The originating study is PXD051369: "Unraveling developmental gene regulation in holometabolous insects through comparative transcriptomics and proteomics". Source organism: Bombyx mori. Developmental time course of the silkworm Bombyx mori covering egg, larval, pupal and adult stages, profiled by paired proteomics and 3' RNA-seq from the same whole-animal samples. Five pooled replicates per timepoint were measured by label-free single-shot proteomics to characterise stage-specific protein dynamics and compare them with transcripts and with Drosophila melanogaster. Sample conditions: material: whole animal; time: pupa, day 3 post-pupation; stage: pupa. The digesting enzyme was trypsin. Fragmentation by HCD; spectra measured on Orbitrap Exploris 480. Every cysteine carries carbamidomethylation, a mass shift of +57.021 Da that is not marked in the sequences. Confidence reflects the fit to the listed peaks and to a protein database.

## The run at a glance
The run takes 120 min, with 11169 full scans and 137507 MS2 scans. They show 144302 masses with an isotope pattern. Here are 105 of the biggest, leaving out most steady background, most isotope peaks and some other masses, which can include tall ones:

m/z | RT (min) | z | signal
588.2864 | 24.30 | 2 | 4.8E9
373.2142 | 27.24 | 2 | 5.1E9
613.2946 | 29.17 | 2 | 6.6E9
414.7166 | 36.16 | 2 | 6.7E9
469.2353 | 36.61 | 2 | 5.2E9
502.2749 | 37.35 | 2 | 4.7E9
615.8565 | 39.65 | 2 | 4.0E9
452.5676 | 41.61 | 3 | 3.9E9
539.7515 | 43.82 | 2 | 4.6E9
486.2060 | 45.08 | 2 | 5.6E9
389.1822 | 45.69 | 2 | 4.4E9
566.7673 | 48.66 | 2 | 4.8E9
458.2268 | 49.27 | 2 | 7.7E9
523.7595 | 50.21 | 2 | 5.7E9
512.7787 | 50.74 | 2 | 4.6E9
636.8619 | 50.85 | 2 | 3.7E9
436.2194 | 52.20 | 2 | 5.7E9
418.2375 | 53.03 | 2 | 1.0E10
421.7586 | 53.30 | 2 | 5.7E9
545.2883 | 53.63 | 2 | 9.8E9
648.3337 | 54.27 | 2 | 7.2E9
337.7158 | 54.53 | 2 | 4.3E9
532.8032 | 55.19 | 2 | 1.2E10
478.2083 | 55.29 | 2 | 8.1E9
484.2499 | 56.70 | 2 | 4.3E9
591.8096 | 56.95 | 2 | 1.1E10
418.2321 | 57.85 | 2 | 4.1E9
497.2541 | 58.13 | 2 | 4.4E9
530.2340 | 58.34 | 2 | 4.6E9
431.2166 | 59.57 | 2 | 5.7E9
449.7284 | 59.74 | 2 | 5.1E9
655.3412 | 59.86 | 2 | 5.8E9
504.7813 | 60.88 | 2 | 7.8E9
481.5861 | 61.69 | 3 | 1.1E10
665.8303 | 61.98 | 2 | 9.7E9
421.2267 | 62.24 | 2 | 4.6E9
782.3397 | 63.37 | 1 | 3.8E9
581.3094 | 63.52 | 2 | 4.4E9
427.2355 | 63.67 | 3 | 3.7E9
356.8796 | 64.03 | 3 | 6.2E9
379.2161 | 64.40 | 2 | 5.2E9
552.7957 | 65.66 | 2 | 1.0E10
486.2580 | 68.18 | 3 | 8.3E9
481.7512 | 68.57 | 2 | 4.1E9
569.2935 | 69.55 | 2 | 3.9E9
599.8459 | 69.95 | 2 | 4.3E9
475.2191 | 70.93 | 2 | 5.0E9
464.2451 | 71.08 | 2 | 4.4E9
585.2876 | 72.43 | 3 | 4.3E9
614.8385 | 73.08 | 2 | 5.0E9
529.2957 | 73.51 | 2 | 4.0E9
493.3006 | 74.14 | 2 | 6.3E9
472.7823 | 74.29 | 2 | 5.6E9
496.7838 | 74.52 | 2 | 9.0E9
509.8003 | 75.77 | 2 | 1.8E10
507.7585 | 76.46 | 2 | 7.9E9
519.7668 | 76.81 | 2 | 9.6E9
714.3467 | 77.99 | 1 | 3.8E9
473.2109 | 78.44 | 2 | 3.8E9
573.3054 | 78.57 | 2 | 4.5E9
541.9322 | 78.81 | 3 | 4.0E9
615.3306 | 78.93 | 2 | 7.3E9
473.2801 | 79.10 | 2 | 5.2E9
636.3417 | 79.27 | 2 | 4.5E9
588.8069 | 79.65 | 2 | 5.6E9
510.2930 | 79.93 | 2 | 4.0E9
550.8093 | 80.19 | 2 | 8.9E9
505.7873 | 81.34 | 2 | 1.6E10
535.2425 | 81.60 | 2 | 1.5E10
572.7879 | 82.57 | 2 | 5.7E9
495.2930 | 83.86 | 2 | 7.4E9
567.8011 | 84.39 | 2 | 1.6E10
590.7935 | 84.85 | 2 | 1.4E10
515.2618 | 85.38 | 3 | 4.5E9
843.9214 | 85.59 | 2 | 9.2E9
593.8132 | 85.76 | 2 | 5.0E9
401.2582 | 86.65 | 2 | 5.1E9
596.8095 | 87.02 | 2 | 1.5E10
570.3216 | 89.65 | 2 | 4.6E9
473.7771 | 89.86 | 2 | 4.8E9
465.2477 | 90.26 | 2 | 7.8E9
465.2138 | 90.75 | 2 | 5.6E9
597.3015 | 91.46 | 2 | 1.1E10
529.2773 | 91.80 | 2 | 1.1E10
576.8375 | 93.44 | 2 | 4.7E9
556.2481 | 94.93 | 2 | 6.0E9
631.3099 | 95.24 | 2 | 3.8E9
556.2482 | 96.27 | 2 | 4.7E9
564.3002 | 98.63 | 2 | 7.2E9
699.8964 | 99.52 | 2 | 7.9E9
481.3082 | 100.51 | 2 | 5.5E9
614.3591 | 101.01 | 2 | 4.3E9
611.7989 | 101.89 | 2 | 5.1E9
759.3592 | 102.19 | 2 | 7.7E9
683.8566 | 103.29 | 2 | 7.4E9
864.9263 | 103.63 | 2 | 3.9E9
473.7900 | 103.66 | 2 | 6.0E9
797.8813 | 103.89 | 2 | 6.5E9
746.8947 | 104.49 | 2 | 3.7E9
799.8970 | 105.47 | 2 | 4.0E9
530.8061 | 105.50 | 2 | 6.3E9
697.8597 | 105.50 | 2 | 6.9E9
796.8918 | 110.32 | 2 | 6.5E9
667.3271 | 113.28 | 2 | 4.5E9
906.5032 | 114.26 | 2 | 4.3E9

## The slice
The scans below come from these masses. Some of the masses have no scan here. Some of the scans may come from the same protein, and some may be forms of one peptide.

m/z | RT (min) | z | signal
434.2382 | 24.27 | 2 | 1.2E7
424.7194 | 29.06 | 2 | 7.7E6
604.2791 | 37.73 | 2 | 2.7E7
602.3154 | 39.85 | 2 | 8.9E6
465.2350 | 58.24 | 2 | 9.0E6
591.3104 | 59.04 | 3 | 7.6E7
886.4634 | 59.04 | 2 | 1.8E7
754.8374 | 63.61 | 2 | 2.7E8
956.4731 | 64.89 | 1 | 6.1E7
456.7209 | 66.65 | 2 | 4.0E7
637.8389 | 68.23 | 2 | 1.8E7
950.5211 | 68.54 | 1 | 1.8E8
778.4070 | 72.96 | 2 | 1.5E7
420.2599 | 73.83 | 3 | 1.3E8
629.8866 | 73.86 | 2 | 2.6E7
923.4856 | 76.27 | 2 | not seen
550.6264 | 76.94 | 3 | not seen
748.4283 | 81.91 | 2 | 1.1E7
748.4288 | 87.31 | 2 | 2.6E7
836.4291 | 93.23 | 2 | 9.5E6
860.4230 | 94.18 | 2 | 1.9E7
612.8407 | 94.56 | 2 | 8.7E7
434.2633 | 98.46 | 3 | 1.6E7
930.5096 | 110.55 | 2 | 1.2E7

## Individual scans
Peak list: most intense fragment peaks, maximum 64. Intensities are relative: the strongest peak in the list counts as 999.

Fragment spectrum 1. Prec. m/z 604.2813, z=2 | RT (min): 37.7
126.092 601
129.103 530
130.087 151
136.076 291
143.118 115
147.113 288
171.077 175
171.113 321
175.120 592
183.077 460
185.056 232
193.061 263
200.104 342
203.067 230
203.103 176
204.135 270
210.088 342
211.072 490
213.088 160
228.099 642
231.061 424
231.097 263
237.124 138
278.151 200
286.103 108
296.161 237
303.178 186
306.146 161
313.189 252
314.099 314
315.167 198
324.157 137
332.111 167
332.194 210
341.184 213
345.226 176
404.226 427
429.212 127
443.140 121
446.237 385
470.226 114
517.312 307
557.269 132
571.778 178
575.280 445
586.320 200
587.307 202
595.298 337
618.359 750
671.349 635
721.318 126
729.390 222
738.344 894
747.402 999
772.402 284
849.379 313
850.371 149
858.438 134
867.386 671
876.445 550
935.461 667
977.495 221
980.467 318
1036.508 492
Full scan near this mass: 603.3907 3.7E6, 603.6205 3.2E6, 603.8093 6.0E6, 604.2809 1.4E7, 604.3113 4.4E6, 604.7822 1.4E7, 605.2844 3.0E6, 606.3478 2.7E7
Ion assignments: 175.120 y1+ +R, 303.178 y2+ +Q, 404.226 y3+ +T, 517.312 y4+ +L, 618.359 y5+ +T, 747.402 y6+ +E, 876.445 y7+ +E, 977.495 y8+ +T, 231.061 b2+ +DD, 332.111 b3+ +T, 729.390 y6-H2O+, 858.438 y7-H2O+, 314.099 b3-H2O+, 443.140 b4-H2O+, 203.067 a2+
Sequence: DDTEETLTQR (90%)
From: Trifunctional purine biosynthetic protein adenosine-3 (A0A8R1WJ54)

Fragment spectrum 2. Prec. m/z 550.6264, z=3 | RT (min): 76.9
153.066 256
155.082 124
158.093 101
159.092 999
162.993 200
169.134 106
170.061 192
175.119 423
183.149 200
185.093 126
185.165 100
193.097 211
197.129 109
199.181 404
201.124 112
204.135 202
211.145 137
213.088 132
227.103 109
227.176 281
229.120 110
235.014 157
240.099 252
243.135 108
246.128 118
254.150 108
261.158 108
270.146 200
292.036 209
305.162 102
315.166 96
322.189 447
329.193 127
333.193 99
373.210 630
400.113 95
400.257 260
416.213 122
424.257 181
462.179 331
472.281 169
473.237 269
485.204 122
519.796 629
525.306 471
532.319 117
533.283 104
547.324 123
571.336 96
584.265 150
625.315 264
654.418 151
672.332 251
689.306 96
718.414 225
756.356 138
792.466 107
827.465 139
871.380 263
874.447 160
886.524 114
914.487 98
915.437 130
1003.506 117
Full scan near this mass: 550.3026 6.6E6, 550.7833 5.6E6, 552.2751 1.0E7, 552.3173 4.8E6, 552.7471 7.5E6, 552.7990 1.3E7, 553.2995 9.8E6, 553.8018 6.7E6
Ion assignments: 204.135 y2+ +GK, 416.213 y4+ +PD, 473.237 y5+ +G, 672.332 y7+ +AQ, 915.437 y9+ +GW, 315.166 b3+ +KGE, 525.306 b5+ +PL, 792.466 b8+ +PLG, 584.265 y6-NH3+, 254.150 b5-H2O++, 718.414 b7-NH3+, 159.092 imm W
Sequence: KGEPLPLGWAQGPDGK (99%)
From: Malate dehydrogenase (A0A8R2AN23)

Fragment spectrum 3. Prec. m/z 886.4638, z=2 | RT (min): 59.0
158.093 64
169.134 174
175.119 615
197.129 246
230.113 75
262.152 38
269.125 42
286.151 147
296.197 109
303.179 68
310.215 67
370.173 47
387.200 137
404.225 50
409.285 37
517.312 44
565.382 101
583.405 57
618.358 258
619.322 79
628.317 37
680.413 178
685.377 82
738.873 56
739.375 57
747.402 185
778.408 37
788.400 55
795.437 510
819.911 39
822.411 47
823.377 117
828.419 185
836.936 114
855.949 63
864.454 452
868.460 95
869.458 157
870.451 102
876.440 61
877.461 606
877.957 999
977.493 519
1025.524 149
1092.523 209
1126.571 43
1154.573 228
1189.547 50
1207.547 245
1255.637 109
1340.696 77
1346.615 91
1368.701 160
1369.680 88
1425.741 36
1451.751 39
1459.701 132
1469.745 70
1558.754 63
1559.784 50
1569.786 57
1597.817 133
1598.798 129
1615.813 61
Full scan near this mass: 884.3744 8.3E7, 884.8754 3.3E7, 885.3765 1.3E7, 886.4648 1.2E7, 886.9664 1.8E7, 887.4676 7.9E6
Compared with scan 1, this peptide measures about 564.37 Da heavier. Shared peaks include scan 1's y1+, y2+, y3+, y4+, y5+, y6+, y7+ and y8+. Shifted by that mass: scan 1's b2+ to 795.437 (b7+ here).
Ion assignments: 175.119 y1+ +R, 303.179 y2+ +Q, 404.225 y3+ +T, 517.312 y4+ +L, 618.358 y5+ +T, 747.402 y6+ +E, 876.440 y7+ +E, 977.493 y8+ +T, 1092.523 y9+ +D, 1207.547 y10+ +D, 738.873 y12++ +LR, 788.400 y13++ +V, 836.936 y14++ +P, 197.129 b2+ +VP, 296.197 b3+ +V, 409.285 b4+ +L, 565.382 b5+ +R, 680.413 b6+ +D, 795.437 b7+ +D, 1025.524 b9+ +TE, 1154.573 b10+ +E, 1255.637 b11+ +T, 628.317 b11++, 1368.701 b12+ +L, 1469.745 b13+ +T, 1597.817 b14+ +Q, 158.093 y1-NH3+, 286.151 y2-NH3+, 387.200 y3-NH3+, 1189.547 y10-H2O+, 1346.615 y11-NH3+, 1459.701 y12-NH3+, 1558.754 y13-NH3+, 828.419 y14-NH3++, 778.408 b7-NH3+, 1451.751 b13-H2O+, 169.134 a2+, 1126.571 a10+, 877.461 precursor-H2O++, 877.957 precursor-NH3++, 230.113 internal TQ, 310.215 internal PVL, 739.375 y12++ isotope
Sequence: VPVLRDDTEETLTQR (99%)
From: Trifunctional purine biosynthetic protein adenosine-3 (A0A8R1WJ54)

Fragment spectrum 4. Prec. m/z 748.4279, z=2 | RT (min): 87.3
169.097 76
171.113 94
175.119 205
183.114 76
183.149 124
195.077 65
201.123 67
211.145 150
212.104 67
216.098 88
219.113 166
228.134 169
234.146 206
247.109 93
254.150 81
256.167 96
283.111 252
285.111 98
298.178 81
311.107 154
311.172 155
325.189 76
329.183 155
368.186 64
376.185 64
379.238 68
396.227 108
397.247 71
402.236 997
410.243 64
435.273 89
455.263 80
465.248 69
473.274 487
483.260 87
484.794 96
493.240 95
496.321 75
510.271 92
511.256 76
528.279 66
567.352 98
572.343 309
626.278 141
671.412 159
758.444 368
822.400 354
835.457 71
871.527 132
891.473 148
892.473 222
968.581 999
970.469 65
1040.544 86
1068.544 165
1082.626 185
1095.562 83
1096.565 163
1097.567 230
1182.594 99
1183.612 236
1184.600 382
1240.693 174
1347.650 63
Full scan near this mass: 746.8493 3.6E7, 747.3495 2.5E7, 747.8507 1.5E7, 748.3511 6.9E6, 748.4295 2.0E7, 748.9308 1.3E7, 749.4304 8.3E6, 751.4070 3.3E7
Ion assignments: 234.146 y2+ +SK, 402.236 y4+ +PA, 473.274 y5+ +A, 572.343 y6+ +V, 671.412 y7+ +V, 758.444 y8+ +S, 871.527 y9+ +L, 968.581 y10+ +P, 484.794 y10++, 1082.626 y11+ +N, 1240.693 y13+ +GT, 256.167 b3+ +AAL, 528.279 b6+ +GTN, 455.263 y5-H2O+, 396.227 b5-H2O+, 510.271 b6-H2O+, 511.256 b6-NH3+, 169.097 internal AP, 171.113 internal LG, 183.114 internal LS-H2O, 183.149 internal PL-CO, 201.123 internal LS, 211.145 internal PL, 212.104 internal NP, 216.098 internal TN, 298.178 internal PLS, 325.189 internal NPL, 397.247 internal PLSV, 567.352 internal PLSVVA
Sequence: AALGTNPLSVVAPASK (99%)
From: Malate dehydrogenase (A0A8R2AN23)
Probably co-isolated: M[Oxidation]YSGFGGQVDFIR, charge 2, m/z 746.85; its peaks: 175.119 y1+, 311.107 b2+, 435.273 y3+, 891.473 y8+, 1095.562 y10+, 1182.594 y11+

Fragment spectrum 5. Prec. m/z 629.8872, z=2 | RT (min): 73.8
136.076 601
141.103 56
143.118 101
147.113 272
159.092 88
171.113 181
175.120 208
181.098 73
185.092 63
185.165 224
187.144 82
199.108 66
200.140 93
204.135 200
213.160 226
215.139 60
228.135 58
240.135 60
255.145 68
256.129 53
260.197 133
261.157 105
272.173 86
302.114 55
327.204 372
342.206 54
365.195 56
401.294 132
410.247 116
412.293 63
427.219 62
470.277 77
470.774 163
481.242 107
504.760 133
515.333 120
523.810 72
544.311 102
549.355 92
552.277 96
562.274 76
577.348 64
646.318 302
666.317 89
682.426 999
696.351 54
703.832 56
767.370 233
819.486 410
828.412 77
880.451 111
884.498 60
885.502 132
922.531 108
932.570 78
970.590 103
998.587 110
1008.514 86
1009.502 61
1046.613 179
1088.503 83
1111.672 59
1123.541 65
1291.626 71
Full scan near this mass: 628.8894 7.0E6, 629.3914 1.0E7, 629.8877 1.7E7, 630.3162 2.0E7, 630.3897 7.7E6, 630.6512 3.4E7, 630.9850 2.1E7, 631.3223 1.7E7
Ion assignments: 175.120 y1+ +R, 272.173 y2+ +P, 682.426 y6+, 819.486 y7+ +H, 410.247 y7++, 932.570 y8+ +I, 1046.613 y9+ +N, 523.810 y9++, 213.160 b2+ +LV, 327.204 b3+ +N, 577.348 b5+ +IH, 255.145 y2-NH3+, 185.165 a2+, 549.355 a5+, 365.195 internal NIH
Sequence: LVNIHPSLLPR (99%)
From: Trifunctional purine biosynthetic protein adenosine-3 (A0A8R1WJ54)

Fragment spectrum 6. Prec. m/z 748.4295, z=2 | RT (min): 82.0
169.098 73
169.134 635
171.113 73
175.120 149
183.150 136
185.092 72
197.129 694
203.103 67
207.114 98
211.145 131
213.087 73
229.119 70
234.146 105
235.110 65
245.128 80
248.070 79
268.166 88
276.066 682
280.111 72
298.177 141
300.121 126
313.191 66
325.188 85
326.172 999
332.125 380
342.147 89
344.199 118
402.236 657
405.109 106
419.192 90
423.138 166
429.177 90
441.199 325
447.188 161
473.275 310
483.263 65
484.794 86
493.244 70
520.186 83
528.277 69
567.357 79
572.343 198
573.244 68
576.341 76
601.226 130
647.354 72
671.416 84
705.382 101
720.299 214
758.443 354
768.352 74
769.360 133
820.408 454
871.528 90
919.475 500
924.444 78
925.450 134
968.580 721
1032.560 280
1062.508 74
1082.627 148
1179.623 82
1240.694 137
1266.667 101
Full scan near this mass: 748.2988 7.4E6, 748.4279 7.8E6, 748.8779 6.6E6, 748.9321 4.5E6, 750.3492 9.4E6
The same precursor as scan 4, but 5 min earlier. Shared peaks include that scan's y6+, y7+, y8+, y9+, y10+, y10++, y11+ and y13+.
Ion assignments: 234.146 y2+ +SK, 402.236 y4+ +PA, 473.275 y5+ +A, 572.343 y6+ +V, 671.416 y7+ +V, 758.443 y8+ +S, 871.528 y9+ +L, 968.580 y10+ +P, 484.794 y10++, 1082.627 y11+ +N, 1240.694 y13+ +GT, 313.191 b4+, 528.277 b6+ +TN, 268.166 internal VAP, 298.177 internal PLS, 325.188 internal NPL, 567.357 internal PLSVVA
Sequence: AALGTNPLSVVAPASK (99%)
From: Malate dehydrogenase (A0A8R2AN23)
Probably co-isolated: ETSFLVDEATASVK, charge 2, m/z 748.88; its peaks: 576.341 y6+, 705.382 y7+, 820.408 y8+, 919.475 y9+, 1032.560 y10+, 1179.623 y11+, 1266.667 y12+

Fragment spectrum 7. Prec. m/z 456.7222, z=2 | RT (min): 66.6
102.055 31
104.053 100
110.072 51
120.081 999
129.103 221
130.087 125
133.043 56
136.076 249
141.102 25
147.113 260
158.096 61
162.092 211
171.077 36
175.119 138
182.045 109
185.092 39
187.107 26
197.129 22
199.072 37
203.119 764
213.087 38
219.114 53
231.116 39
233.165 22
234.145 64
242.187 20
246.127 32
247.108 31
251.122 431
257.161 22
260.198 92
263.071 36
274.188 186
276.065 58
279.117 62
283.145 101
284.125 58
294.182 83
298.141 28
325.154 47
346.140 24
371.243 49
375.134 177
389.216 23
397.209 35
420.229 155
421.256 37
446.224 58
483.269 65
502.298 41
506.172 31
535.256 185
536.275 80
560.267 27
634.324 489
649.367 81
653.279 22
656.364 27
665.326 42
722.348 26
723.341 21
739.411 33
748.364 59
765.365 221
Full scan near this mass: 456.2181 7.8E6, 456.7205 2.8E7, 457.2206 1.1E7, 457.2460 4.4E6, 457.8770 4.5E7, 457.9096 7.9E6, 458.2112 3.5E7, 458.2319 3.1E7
Ion assignments: 147.113 y1+ +K, 260.198 y2+ +L, 420.229 y3+ +C, 535.256 y4+ +D, 634.324 y5+ +V, 765.365 y6+ +M, 279.117 b2+ +FM, 129.103 y1-H2O+, 130.087 y1-NH3+, 242.187 y2-H2O+, 251.122 a2+, 231.116 internal MV, 276.065 internal DC, 375.134 internal VDC, 506.172 internal MVDC, 104.053 imm M, 120.081 imm F, 133.043 imm C(cam)
Sequence: FMVDCLK (99%)
From: Malate dehydrogenase (A0A8R2AN23)

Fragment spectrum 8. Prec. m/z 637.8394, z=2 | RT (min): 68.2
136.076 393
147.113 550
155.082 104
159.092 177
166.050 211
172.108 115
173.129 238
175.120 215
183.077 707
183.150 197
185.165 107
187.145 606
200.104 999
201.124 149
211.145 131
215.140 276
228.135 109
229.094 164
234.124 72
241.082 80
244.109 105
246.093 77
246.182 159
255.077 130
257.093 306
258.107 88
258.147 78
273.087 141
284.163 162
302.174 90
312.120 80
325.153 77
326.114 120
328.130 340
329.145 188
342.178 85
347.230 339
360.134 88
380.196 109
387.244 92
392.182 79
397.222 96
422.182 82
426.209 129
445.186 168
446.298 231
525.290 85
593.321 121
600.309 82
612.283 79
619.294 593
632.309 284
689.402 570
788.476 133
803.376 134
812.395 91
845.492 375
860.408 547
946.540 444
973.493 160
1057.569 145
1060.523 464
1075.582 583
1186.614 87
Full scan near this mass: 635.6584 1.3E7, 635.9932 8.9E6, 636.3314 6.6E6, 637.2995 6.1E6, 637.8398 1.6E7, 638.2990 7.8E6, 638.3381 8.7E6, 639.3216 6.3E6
Ion assignments: 147.113 y1+ +K, 246.182 y2+ +V, 347.230 y3+ +T, 446.298 y4+ +V, 689.402 y6+ +GW, 788.476 y7+ +V, 845.492 y8+ +G, 946.540 y9+ +T, 1075.582 y10+ +E, 200.104 b2+ +AQ, 329.145 b3+ +E, 1057.569 y10-H2O+, 1186.614 y11-NH3+, 593.321 y11-H2O++, 183.077 b2-NH3+, 312.120 b3-NH3+, 172.108 a2+, 173.129 internal VT-CO, 201.124 internal VT, 244.109 internal GW, 258.107 internal QE, 258.147 internal TGV, 159.092 imm W
Sequence: AQETGVGWVTVK (99%)
From: Malate dehydrogenase (A0A8R2AN23)

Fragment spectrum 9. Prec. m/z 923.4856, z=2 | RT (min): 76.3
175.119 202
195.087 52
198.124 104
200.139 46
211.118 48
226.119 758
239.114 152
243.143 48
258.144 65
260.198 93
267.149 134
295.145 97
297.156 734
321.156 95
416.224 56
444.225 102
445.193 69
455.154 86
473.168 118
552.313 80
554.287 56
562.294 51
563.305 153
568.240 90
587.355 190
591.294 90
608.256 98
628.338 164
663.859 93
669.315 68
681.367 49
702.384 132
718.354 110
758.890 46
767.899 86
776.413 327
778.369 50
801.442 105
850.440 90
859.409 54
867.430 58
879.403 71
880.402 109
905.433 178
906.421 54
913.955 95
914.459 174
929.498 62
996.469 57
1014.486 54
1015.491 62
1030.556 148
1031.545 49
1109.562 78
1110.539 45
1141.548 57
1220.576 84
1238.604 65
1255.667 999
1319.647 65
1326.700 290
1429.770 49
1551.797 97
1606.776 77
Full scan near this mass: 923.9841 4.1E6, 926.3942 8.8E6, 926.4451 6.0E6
Ion assignments: 260.198 y2+ +IK, 587.355 y5+ +AQQ, 702.384 y6+ +D, 801.442 y7+ +V, 929.498 y8+ +Q, 1030.556 y9+ +T, 1255.667 y11+ +PQ, 628.338 y11++, 1326.700 y12+ +A, 663.859 y12++, 1551.797 y14+ +PQ, 776.413 y14++, 295.145 b2+ +FF, 591.294 b5+ +PQA, 767.899 y14-NH3++, 267.149 a2+, 297.156 internal PQA, 444.225 internal FPQA
Sequence: FFPQAPQTQVDAQQIK (90%)
From: Mitochondrial import inner membrane translocase subunit TIM50 (A0A8R2GAE2)

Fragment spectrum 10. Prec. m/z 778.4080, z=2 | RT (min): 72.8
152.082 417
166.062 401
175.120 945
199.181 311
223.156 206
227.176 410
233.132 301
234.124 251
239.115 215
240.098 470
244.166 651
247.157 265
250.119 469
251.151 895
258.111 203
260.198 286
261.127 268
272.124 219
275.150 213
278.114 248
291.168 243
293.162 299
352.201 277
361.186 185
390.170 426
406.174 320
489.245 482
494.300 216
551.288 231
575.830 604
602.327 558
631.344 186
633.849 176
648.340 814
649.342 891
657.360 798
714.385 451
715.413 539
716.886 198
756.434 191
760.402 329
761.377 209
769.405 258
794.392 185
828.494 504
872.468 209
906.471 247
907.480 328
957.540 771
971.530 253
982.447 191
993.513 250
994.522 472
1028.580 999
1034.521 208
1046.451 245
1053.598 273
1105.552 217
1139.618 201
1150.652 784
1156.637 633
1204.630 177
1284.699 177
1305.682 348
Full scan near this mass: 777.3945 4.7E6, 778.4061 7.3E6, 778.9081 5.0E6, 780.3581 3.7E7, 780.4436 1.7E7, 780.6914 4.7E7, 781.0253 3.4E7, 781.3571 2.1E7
Ion assignments: 175.120 y1+ +R, 361.186 y3+ +AD, 489.245 y4+ +Q, 602.327 y5+ +I, 715.413 y6+ +L, 828.494 y7+ +L, 957.540 y8+ +E, 1028.580 y9+ +A, 1156.637 y10+ +Q, 1284.699 y11+ +Q, 272.124 b3+ +AAE, 1139.618 y10-NH3+, 633.849 y11-H2O++, 769.405 precursor-H2O++
Sequence: AAEQQAELLIQADR (99%)
From: Malate dehydrogenase (A0A8R2AN23)

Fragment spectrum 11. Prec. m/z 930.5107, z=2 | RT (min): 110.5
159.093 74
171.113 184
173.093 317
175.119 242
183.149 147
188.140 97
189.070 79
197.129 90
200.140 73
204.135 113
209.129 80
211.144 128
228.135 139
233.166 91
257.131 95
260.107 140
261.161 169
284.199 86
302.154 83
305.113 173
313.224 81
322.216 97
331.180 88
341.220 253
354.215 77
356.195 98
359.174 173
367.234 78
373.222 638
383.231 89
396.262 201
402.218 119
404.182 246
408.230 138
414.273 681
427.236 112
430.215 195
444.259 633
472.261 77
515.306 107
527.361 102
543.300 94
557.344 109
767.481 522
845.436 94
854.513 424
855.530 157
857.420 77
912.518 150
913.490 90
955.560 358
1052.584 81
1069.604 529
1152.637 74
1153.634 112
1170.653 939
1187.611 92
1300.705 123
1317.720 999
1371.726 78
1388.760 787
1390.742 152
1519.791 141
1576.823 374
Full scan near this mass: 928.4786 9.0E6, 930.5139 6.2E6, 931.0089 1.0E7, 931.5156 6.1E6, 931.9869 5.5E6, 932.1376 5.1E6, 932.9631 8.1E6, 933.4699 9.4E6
Ion assignments: 175.119 y1+ +R, 373.222 y3+ +PT, 444.259 y4+ +A, 557.344 y5+ +L, 767.481 y7+ +PL, 854.513 y8+ +S, 955.560 y9+ +T, 1069.604 y10+ +N, 1170.653 y11+ +T, 1317.720 y12+ +F, 1388.760 y13+ +A, 1519.791 y14+ +M, 1576.823 y15+ +G, 171.113 b2+ +GL, 284.199 b3+ +I, 341.220 b4+ +G, 472.261 b5+ +M, 543.300 b6+ +A, 356.195 y3-NH3+, 427.236 y4-NH3+, 1052.584 y10-NH3+, 1152.637 y11-H2O+, 1153.634 y11-NH3+, 1300.705 y12-NH3+, 1371.726 y13-NH3+, 313.224 a4+, 515.306 a6+, 183.149 internal PL-CO, 189.070 internal GM, 211.144 internal PL, 260.107 internal GMA, 302.154 internal IGM, 383.231 internal LAPT, 404.182 internal TNTS
Sequence: GLIGMAFTNTSPLLAPTR (99%)
From: Malate dehydrogenase (A0A8R2AN23)

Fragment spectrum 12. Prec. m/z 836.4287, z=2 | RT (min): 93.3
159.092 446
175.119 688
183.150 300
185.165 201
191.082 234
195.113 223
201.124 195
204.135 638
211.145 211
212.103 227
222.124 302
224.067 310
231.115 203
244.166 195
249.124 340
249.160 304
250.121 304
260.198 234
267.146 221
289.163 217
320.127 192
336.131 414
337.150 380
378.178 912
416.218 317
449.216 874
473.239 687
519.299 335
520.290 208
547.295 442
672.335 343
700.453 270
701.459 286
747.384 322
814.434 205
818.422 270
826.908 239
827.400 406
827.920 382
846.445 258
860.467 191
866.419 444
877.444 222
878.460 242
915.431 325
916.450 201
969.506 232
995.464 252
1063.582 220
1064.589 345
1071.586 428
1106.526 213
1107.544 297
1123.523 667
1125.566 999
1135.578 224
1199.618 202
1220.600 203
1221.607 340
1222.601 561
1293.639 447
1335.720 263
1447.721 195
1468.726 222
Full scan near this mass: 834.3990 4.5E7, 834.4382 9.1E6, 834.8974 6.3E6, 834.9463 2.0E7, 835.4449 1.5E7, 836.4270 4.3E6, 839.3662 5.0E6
Compared with scan 2, this peptide measures about 21.99 Da heavier. The peaks in common include that scan's y2+, y4+, y5+, y7+ and y9+. Shifted by that mass: scan 2's b3+ to 337.150, b5+ to 547.295, b8+ to 814.434.
Ion assignments: 204.135 y2+ +GK, 416.218 y4+ +PD, 473.239 y5+ +G, 672.335 y7+ +AQ, 915.431 y9+ +GW, 1125.566 y11+ +PL, 1335.720 y13+ +PL, 337.150 b3+ +KGE[Cation:Na], 547.295 b5+ +PL, 814.434 b8+ +PLG, 1071.586 b10+ +WA, 1199.618 b11+ +Q, 1468.726 b14+ +GPD, 449.216 y9-H2O++, 1107.544 y11-H2O+, 1221.607 y12-NH3+, 320.127 b3-NH3+, 827.920 precursor-NH3++, 159.092 imm W
Sequence: KGEPLPLGWAQGPDGK, carrying a sodium ion in place of a proton (+21.982 Da) at an undetermined site (90%)
From: Malate dehydrogenase (A0A8R2AN23)

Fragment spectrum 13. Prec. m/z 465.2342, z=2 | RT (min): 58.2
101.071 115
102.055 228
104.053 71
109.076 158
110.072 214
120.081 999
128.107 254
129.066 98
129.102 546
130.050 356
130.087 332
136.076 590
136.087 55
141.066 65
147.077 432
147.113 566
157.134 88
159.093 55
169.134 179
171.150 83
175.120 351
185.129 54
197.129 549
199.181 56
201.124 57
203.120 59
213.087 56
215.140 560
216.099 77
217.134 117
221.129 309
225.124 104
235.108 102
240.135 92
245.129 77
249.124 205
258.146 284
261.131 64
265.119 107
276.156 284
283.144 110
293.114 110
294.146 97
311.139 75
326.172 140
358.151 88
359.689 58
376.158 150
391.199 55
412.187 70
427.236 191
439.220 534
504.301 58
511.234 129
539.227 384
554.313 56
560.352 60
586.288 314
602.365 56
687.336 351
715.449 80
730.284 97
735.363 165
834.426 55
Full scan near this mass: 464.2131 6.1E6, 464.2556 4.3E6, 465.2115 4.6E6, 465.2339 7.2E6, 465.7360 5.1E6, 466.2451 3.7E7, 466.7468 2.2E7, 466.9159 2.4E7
Ion assignments: 147.113 y1+ +K, 276.156 y2+ +E, 439.220 y3+ +Y, 586.288 y4+ +F, 687.336 y5+ +T, 129.102 y1-H2O+, 130.087 y1-NH3+, 258.146 y2-H2O+, 225.124 b2-H2O+, 326.172 b3-H2O+, 102.055 a1+, 215.140 a2+, 221.129 internal TF-CO, 249.124 internal TF, 265.119 internal YE-CO, 283.144 internal FY-CO, 293.114 internal YE, 311.139 internal FY, 412.187 internal TFY, 120.081 imm F, 136.076 imm Y
Sequence: ELTFYEK (99%)
From: Mitochondrial import inner membrane translocase subunit TIM50 (A0A8R2GAE2)

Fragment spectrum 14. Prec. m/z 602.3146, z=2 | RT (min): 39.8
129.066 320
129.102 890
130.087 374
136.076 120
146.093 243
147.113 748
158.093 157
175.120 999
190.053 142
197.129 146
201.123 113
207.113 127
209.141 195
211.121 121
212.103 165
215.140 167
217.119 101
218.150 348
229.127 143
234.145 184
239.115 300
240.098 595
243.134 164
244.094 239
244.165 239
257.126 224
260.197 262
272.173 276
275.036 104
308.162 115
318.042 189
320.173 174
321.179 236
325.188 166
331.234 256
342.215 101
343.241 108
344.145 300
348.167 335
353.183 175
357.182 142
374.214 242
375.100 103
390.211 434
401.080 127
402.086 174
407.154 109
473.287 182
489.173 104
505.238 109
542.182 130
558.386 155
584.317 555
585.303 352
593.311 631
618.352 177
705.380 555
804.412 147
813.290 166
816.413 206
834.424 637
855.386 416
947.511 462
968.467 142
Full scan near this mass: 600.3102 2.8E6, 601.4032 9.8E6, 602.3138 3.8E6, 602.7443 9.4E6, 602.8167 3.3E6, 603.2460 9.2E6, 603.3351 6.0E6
Ion assignments: 147.113 y1+ +K, 218.150 y2+ +A, 331.234 y3+ +L, 618.352 y6+ +SAE, 705.380 y7+ +S, 834.424 y8+ +E, 947.511 y9+ +I, 257.126 b2+ +QQ, 129.102 y1-H2O+, 130.087 y1-NH3+, 201.123 y2-NH3+, 816.413 y8-H2O+, 239.115 b2-H2O+, 240.098 b2-NH3+, 353.183 b3-NH3+, 855.386 b8-H2O+, 968.467 b9-H2O+, 229.127 a2+, 342.215 a3+, 593.311 precursor-H2O++
Sequence: QQIESSAELAK (99%)
From: Malate dehydrogenase (A0A8R2AN23)

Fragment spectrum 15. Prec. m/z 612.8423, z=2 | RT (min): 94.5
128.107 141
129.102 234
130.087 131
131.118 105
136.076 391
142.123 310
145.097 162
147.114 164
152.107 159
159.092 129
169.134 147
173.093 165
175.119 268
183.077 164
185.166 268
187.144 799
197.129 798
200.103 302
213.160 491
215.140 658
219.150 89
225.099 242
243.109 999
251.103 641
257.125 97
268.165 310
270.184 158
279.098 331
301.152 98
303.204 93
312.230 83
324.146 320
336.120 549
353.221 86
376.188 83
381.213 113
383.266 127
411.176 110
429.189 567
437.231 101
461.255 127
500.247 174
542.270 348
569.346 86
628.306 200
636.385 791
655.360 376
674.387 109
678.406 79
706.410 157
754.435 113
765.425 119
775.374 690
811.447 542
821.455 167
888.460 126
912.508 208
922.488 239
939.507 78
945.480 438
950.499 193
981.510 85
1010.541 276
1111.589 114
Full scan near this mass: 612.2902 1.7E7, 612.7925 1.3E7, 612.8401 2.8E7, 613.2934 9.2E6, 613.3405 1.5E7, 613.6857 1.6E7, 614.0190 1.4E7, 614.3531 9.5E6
Ion assignments: 243.109 y2+ +HS, 429.189 y3+ +W, 542.270 y4+ +L, 655.360 y5+ +L, 754.435 y6+ +V, 811.447 y7+ +G, 939.507 y8+ +Q, 1010.541 y9+ +A, 1111.589 y10+ +T, 215.140 b2+ +LT, 225.099 y2-H2O+, 411.176 y3-H2O+, 922.488 y8-NH3+, 461.255 y8-H2O++, 197.129 b2-H2O+, 268.165 b3-H2O+, 187.144 a2+, 145.097 internal TA-CO, 173.093 internal TA, 185.166 internal VL-CO, 200.103 internal AQ, 213.160 internal VL, 257.125 internal AQG, 270.184 internal GVL, 301.152 internal TAQ, 324.146 internal WH, 383.266 internal GVLL, 437.231 internal LWH, 159.092 imm W
Sequence: LTAQGVLLWHS (99%)
From: Trifunctional purine biosynthetic protein adenosine-3 (A0A8R1WJ54)

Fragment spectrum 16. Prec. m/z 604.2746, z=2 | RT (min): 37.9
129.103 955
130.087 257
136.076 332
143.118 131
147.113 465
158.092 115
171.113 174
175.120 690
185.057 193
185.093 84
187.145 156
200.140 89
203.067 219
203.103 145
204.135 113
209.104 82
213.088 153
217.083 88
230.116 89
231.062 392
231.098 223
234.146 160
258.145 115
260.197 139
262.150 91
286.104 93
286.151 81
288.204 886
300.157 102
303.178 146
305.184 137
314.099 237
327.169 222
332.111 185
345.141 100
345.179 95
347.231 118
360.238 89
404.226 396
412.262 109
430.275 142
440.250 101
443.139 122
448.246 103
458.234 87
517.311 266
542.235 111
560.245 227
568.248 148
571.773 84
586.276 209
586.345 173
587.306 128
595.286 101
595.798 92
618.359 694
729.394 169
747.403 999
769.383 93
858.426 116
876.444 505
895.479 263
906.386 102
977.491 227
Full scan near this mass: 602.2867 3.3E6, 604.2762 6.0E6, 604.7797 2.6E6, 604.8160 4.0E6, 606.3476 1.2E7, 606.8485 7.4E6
Same precursor as scan 1 and at about the same time. The peaks in common include that scan's y1+, y2+, y3+, y4+, y5+, y6+, y7+ and y8+.
Ion assignments: 175.120 y1+ +R, 303.178 y2+ +Q, 404.226 y3+ +T, 517.311 y4+ +L, 618.359 y5+ +T, 747.403 y6+ +E, 876.444 y7+ +E, 977.491 y8+ +T, 231.062 b2+ +DD, 332.111 b3+ +T, 158.092 y1-NH3+, 286.151 y2-NH3+, 729.394 y6-H2O+, 314.099 b3-H2O+, 443.139 b4-H2O+, 203.067 a2+
Sequence: DDTEETLTQR (99%)
From: Trifunctional purine biosynthetic protein adenosine-3 (A0A8R1WJ54)

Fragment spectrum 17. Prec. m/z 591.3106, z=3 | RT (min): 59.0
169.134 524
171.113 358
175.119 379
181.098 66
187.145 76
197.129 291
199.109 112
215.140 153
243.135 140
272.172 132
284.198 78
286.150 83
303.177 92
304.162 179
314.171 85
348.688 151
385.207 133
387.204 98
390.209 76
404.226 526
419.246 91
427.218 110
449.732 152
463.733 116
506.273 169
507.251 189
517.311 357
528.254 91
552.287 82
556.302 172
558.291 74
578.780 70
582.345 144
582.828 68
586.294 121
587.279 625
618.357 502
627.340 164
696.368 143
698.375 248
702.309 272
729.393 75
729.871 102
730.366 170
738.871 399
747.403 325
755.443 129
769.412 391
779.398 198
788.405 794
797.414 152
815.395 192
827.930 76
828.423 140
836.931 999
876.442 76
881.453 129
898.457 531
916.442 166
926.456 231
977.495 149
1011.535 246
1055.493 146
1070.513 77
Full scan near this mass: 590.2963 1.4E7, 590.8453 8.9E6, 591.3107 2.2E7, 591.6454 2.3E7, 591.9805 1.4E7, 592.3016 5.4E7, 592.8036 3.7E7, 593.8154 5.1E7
Same neutral mass as scan 3, in a different charge state and at about the same time. Shared peaks include scan 3's y4+, y5+, y6+, y7+, y8+, y12++, y13++ and y14++.
Ion assignments: 175.119 y1+ +R, 303.177 y2+ +Q, 404.226 y3+ +T, 517.311 y4+ +L, 618.357 y5+ +T, 747.403 y6+ +E, 876.442 y7+ +E, 977.495 y8+ +T, 738.871 y12++, 788.405 y13++ +V, 836.931 y14++ +P, 558.291 y14+++, 197.129 b2+ +VP, 286.150 y2-NH3+, 729.393 y6-H2O+, 729.871 y12-H2O++, 779.398 y13-H2O++, 827.930 y14-H2O++, 828.423 y14-NH3++, 169.134 a2+, 187.145 internal TL-CO, 215.140 internal TL, 696.368 internal PVLRDD, 730.366 y12-H2O++ isotope
Sequence: VPVLRDDTEETLTQR (99%)
From: Trifunctional purine biosynthetic protein adenosine-3 (A0A8R1WJ54)

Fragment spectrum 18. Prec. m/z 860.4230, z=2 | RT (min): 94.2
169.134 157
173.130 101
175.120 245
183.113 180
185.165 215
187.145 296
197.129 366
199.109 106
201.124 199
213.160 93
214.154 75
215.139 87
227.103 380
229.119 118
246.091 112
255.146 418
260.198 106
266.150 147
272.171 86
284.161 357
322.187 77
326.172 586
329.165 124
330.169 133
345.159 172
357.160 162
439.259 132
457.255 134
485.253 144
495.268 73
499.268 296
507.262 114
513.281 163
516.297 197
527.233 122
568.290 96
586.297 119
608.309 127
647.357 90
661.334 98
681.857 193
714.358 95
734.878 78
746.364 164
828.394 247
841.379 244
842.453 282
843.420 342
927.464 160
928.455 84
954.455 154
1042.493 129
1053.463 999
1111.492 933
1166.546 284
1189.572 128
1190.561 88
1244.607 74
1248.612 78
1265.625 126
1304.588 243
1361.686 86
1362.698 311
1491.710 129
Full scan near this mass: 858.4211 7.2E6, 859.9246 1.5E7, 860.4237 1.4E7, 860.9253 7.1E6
Ion assignments: 260.198 y2+ +LK, 507.262 y4+ +SC, 608.309 y5+ +T, 828.394 y7+ +GY, 927.464 y8+ +V, 1042.493 y9+ +D, 1304.588 y11+ +DF, 201.124 b2+ +VT, 183.113 b2-H2O+, 284.161 b3-H2O+, 173.130 a2+
Sequence: VTTIDFDVGYTSCLK isolated at M+1 (90%)
From: Cysteine proteinase (A0A8R2C5E0)

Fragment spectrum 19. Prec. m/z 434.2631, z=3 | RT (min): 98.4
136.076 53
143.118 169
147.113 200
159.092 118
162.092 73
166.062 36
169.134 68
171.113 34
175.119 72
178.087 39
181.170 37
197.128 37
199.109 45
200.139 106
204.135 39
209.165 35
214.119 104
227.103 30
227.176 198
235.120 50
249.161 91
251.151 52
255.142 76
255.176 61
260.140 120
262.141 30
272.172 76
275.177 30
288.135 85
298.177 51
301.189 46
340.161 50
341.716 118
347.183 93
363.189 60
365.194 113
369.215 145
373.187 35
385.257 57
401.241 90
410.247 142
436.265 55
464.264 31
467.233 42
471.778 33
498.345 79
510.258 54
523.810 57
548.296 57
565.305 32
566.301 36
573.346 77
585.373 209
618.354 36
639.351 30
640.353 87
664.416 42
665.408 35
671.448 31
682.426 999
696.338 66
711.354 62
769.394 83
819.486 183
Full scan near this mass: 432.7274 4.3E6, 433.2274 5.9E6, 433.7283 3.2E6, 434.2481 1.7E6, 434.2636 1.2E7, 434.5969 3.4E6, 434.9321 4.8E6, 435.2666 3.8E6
Compared with scan 5, the neutral mass is about 42.01 Da heavier. Recurring here: that scan's y1+, y2+, y6+, y7+, y7++ and y9++. Shifted by that mass: scan 5's b3+ to 369.215.
Ion assignments: 175.119 y1+ +R, 272.172 y2+ +P, 385.257 y3+ +L, 498.345 y4+ +L, 585.373 y5+ +S, 682.426 y6+ +P, 341.716 y6++, 819.486 y7+ +H, 410.247 y7++, 523.810 y9++ +NI, 573.346 y10++ +V, 369.215 b3+ +[Acetyl]-LVN, 664.416 y6-H2O+, 401.241 y7-H2O++, 227.176 a2+, 214.119 internal VN, 235.120 internal HP, 251.151 internal IH, 298.177 internal PSL, 365.194 internal NIH, 464.264 internal VNIH
Sequence: [Acetyl]-LVNIHPSLLPR (90%)
From: Trifunctional purine biosynthetic protein adenosine-3 (A0A8R1WJ54)

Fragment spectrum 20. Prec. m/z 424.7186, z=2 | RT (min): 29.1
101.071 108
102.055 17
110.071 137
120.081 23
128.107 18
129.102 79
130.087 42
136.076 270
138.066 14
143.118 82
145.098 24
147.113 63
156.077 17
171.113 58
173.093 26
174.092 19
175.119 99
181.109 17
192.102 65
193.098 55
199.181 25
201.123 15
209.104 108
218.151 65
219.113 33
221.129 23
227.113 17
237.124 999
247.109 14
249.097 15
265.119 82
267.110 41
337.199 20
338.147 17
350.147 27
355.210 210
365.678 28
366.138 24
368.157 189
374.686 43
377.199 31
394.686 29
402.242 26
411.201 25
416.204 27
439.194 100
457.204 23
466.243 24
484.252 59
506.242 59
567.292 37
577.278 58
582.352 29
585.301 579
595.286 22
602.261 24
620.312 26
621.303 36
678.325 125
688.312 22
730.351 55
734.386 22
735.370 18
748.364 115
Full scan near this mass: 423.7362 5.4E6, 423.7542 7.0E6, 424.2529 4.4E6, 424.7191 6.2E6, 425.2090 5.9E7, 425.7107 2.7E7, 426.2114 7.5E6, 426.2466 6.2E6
Ion assignments: 175.119 y1+ +R, 377.199 y3+ +AM, 506.242 y4+ +E, 577.278 y5+ +A, 678.325 y6+ +T, 171.113 b2+ +VA, 143.118 a2+, 416.204 precursor-NH3++, 102.055 imm E
Sequence: VATAEAMR (90%)
From: Malate dehydrogenase (A0A8R2AN23)

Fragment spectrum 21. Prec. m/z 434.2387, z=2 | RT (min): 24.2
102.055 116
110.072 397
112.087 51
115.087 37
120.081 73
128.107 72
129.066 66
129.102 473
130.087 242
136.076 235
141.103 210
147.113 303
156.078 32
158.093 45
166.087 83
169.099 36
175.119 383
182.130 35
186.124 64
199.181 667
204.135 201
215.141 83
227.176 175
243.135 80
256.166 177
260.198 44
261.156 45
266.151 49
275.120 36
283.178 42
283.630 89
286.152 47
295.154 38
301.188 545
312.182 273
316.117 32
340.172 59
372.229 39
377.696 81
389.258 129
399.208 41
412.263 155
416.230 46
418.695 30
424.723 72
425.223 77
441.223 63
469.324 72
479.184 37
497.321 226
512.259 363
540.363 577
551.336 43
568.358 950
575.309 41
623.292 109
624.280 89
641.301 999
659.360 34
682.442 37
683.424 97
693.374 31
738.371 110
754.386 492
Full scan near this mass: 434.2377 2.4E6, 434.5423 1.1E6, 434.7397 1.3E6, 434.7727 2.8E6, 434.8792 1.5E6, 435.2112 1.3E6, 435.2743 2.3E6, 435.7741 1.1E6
Ion assignments: 175.119 y1+ +R, 312.182 y2+ +H, 441.223 y3+ +E, 512.259 y4+ +A, 641.301 y5+ +E, 754.386 y6+ +L, 377.696 y6++, 227.176 b2+ +IL, 158.093 y1-NH3+, 295.154 y2-NH3+, 623.292 y5-H2O+, 624.280 y5-NH3+, 199.181 a2+, 102.055 imm E, 110.072 imm H, 112.087 imm R-NH3
Sequence: ILEAEHR (99%)
From: Trifunctional purine biosynthetic protein adenosine-3 (A0A8R1WJ54)

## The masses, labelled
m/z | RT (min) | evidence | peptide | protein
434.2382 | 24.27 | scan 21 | ILEAEHR | Trifunctional purine biosynthetic protein adenosine-3 (A0A8R1WJ54)
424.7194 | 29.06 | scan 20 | VATAEAMR | Malate dehydrogenase (A0A8R2AN23)
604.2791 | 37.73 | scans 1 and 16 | DDTEETLTQR | Trifunctional purine biosynthetic protein adenosine-3 (A0A8R1WJ54)
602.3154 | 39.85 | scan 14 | QQIESSAELAK | Malate dehydrogenase (A0A8R2AN23)
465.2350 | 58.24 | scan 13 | ELTFYEK | Mitochondrial import inner membrane translocase subunit TIM50 (A0A8R2GAE2)
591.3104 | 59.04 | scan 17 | VPVLRDDTEETLTQR | Trifunctional purine biosynthetic protein adenosine-3 (A0A8R1WJ54)
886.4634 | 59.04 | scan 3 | VPVLRDDTEETLTQR | Trifunctional purine biosynthetic protein adenosine-3 (A0A8R1WJ54)
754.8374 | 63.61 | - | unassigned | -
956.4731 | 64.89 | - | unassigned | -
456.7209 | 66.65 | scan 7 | FMVDCLK | Malate dehydrogenase (A0A8R2AN23)
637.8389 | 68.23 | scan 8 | AQETGVGWVTVK | Malate dehydrogenase (A0A8R2AN23)
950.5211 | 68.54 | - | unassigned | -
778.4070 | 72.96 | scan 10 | AAEQQAELLIQADR | Malate dehydrogenase (A0A8R2AN23)
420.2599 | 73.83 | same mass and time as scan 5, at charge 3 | LVNIHPSLLPR | Trifunctional purine biosynthetic protein adenosine-3 (A0A8R1WJ54)
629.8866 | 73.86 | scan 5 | LVNIHPSLLPR | Trifunctional purine biosynthetic protein adenosine-3 (A0A8R1WJ54)
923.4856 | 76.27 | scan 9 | FFPQAPQTQVDAQQIK | Mitochondrial import inner membrane translocase subunit TIM50 (A0A8R2GAE2)
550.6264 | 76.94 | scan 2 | KGEPLPLGWAQGPDGK | Malate dehydrogenase (A0A8R2AN23)
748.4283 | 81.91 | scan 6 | AALGTNPLSVVAPASK | Malate dehydrogenase (A0A8R2AN23)
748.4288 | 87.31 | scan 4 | AALGTNPLSVVAPASK | Malate dehydrogenase (A0A8R2AN23)
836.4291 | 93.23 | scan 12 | KGEPLPLGWAQGPDGK with a sodium ion in place of a proton (+21.982 Da); the site is not settled | Malate dehydrogenase (A0A8R2AN23)
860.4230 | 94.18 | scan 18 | VTTIDFDVGYTSCLK isolated at M+1 | Cysteine proteinase (A0A8R2C5E0)
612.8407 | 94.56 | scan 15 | LTAQGVLLWHS | Trifunctional purine biosynthetic protein adenosine-3 (A0A8R1WJ54)
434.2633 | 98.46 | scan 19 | [Acetyl]-LVNIHPSLLPR | Trifunctional purine biosynthetic protein adenosine-3 (A0A8R1WJ54)
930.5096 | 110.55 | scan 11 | GLIGMAFTNTSPLLAPTR | Malate dehydrogenase (A0A8R2AN23)

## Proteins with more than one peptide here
- Scans 1, 3, 5, 15, 16, 17, 19 and 21: 5 peptides of Trifunctional purine biosynthetic protein adenosine-3 (A0A8R1WJ54). These scans cover residues 1267-1277, 1317-1338 and 1354-1364 of its 1364 residues.
- Scans 2, 4, 6, 7, 8, 10, 11, 12, 14 and 20: 8 peptides of Malate dehydrogenase (A0A8R2AN23). These scans cover residues 4-18, 26-39, 102-113, 132-149, 153-168, 192-207 and 336-346 of its 358 residues.
- Scans 9 and 13: 2 peptides of Mitochondrial import inner membrane translocase subunit TIM50 (A0A8R2GAE2). These scans cover residues 64-79 and 157-163 of its 386 residues.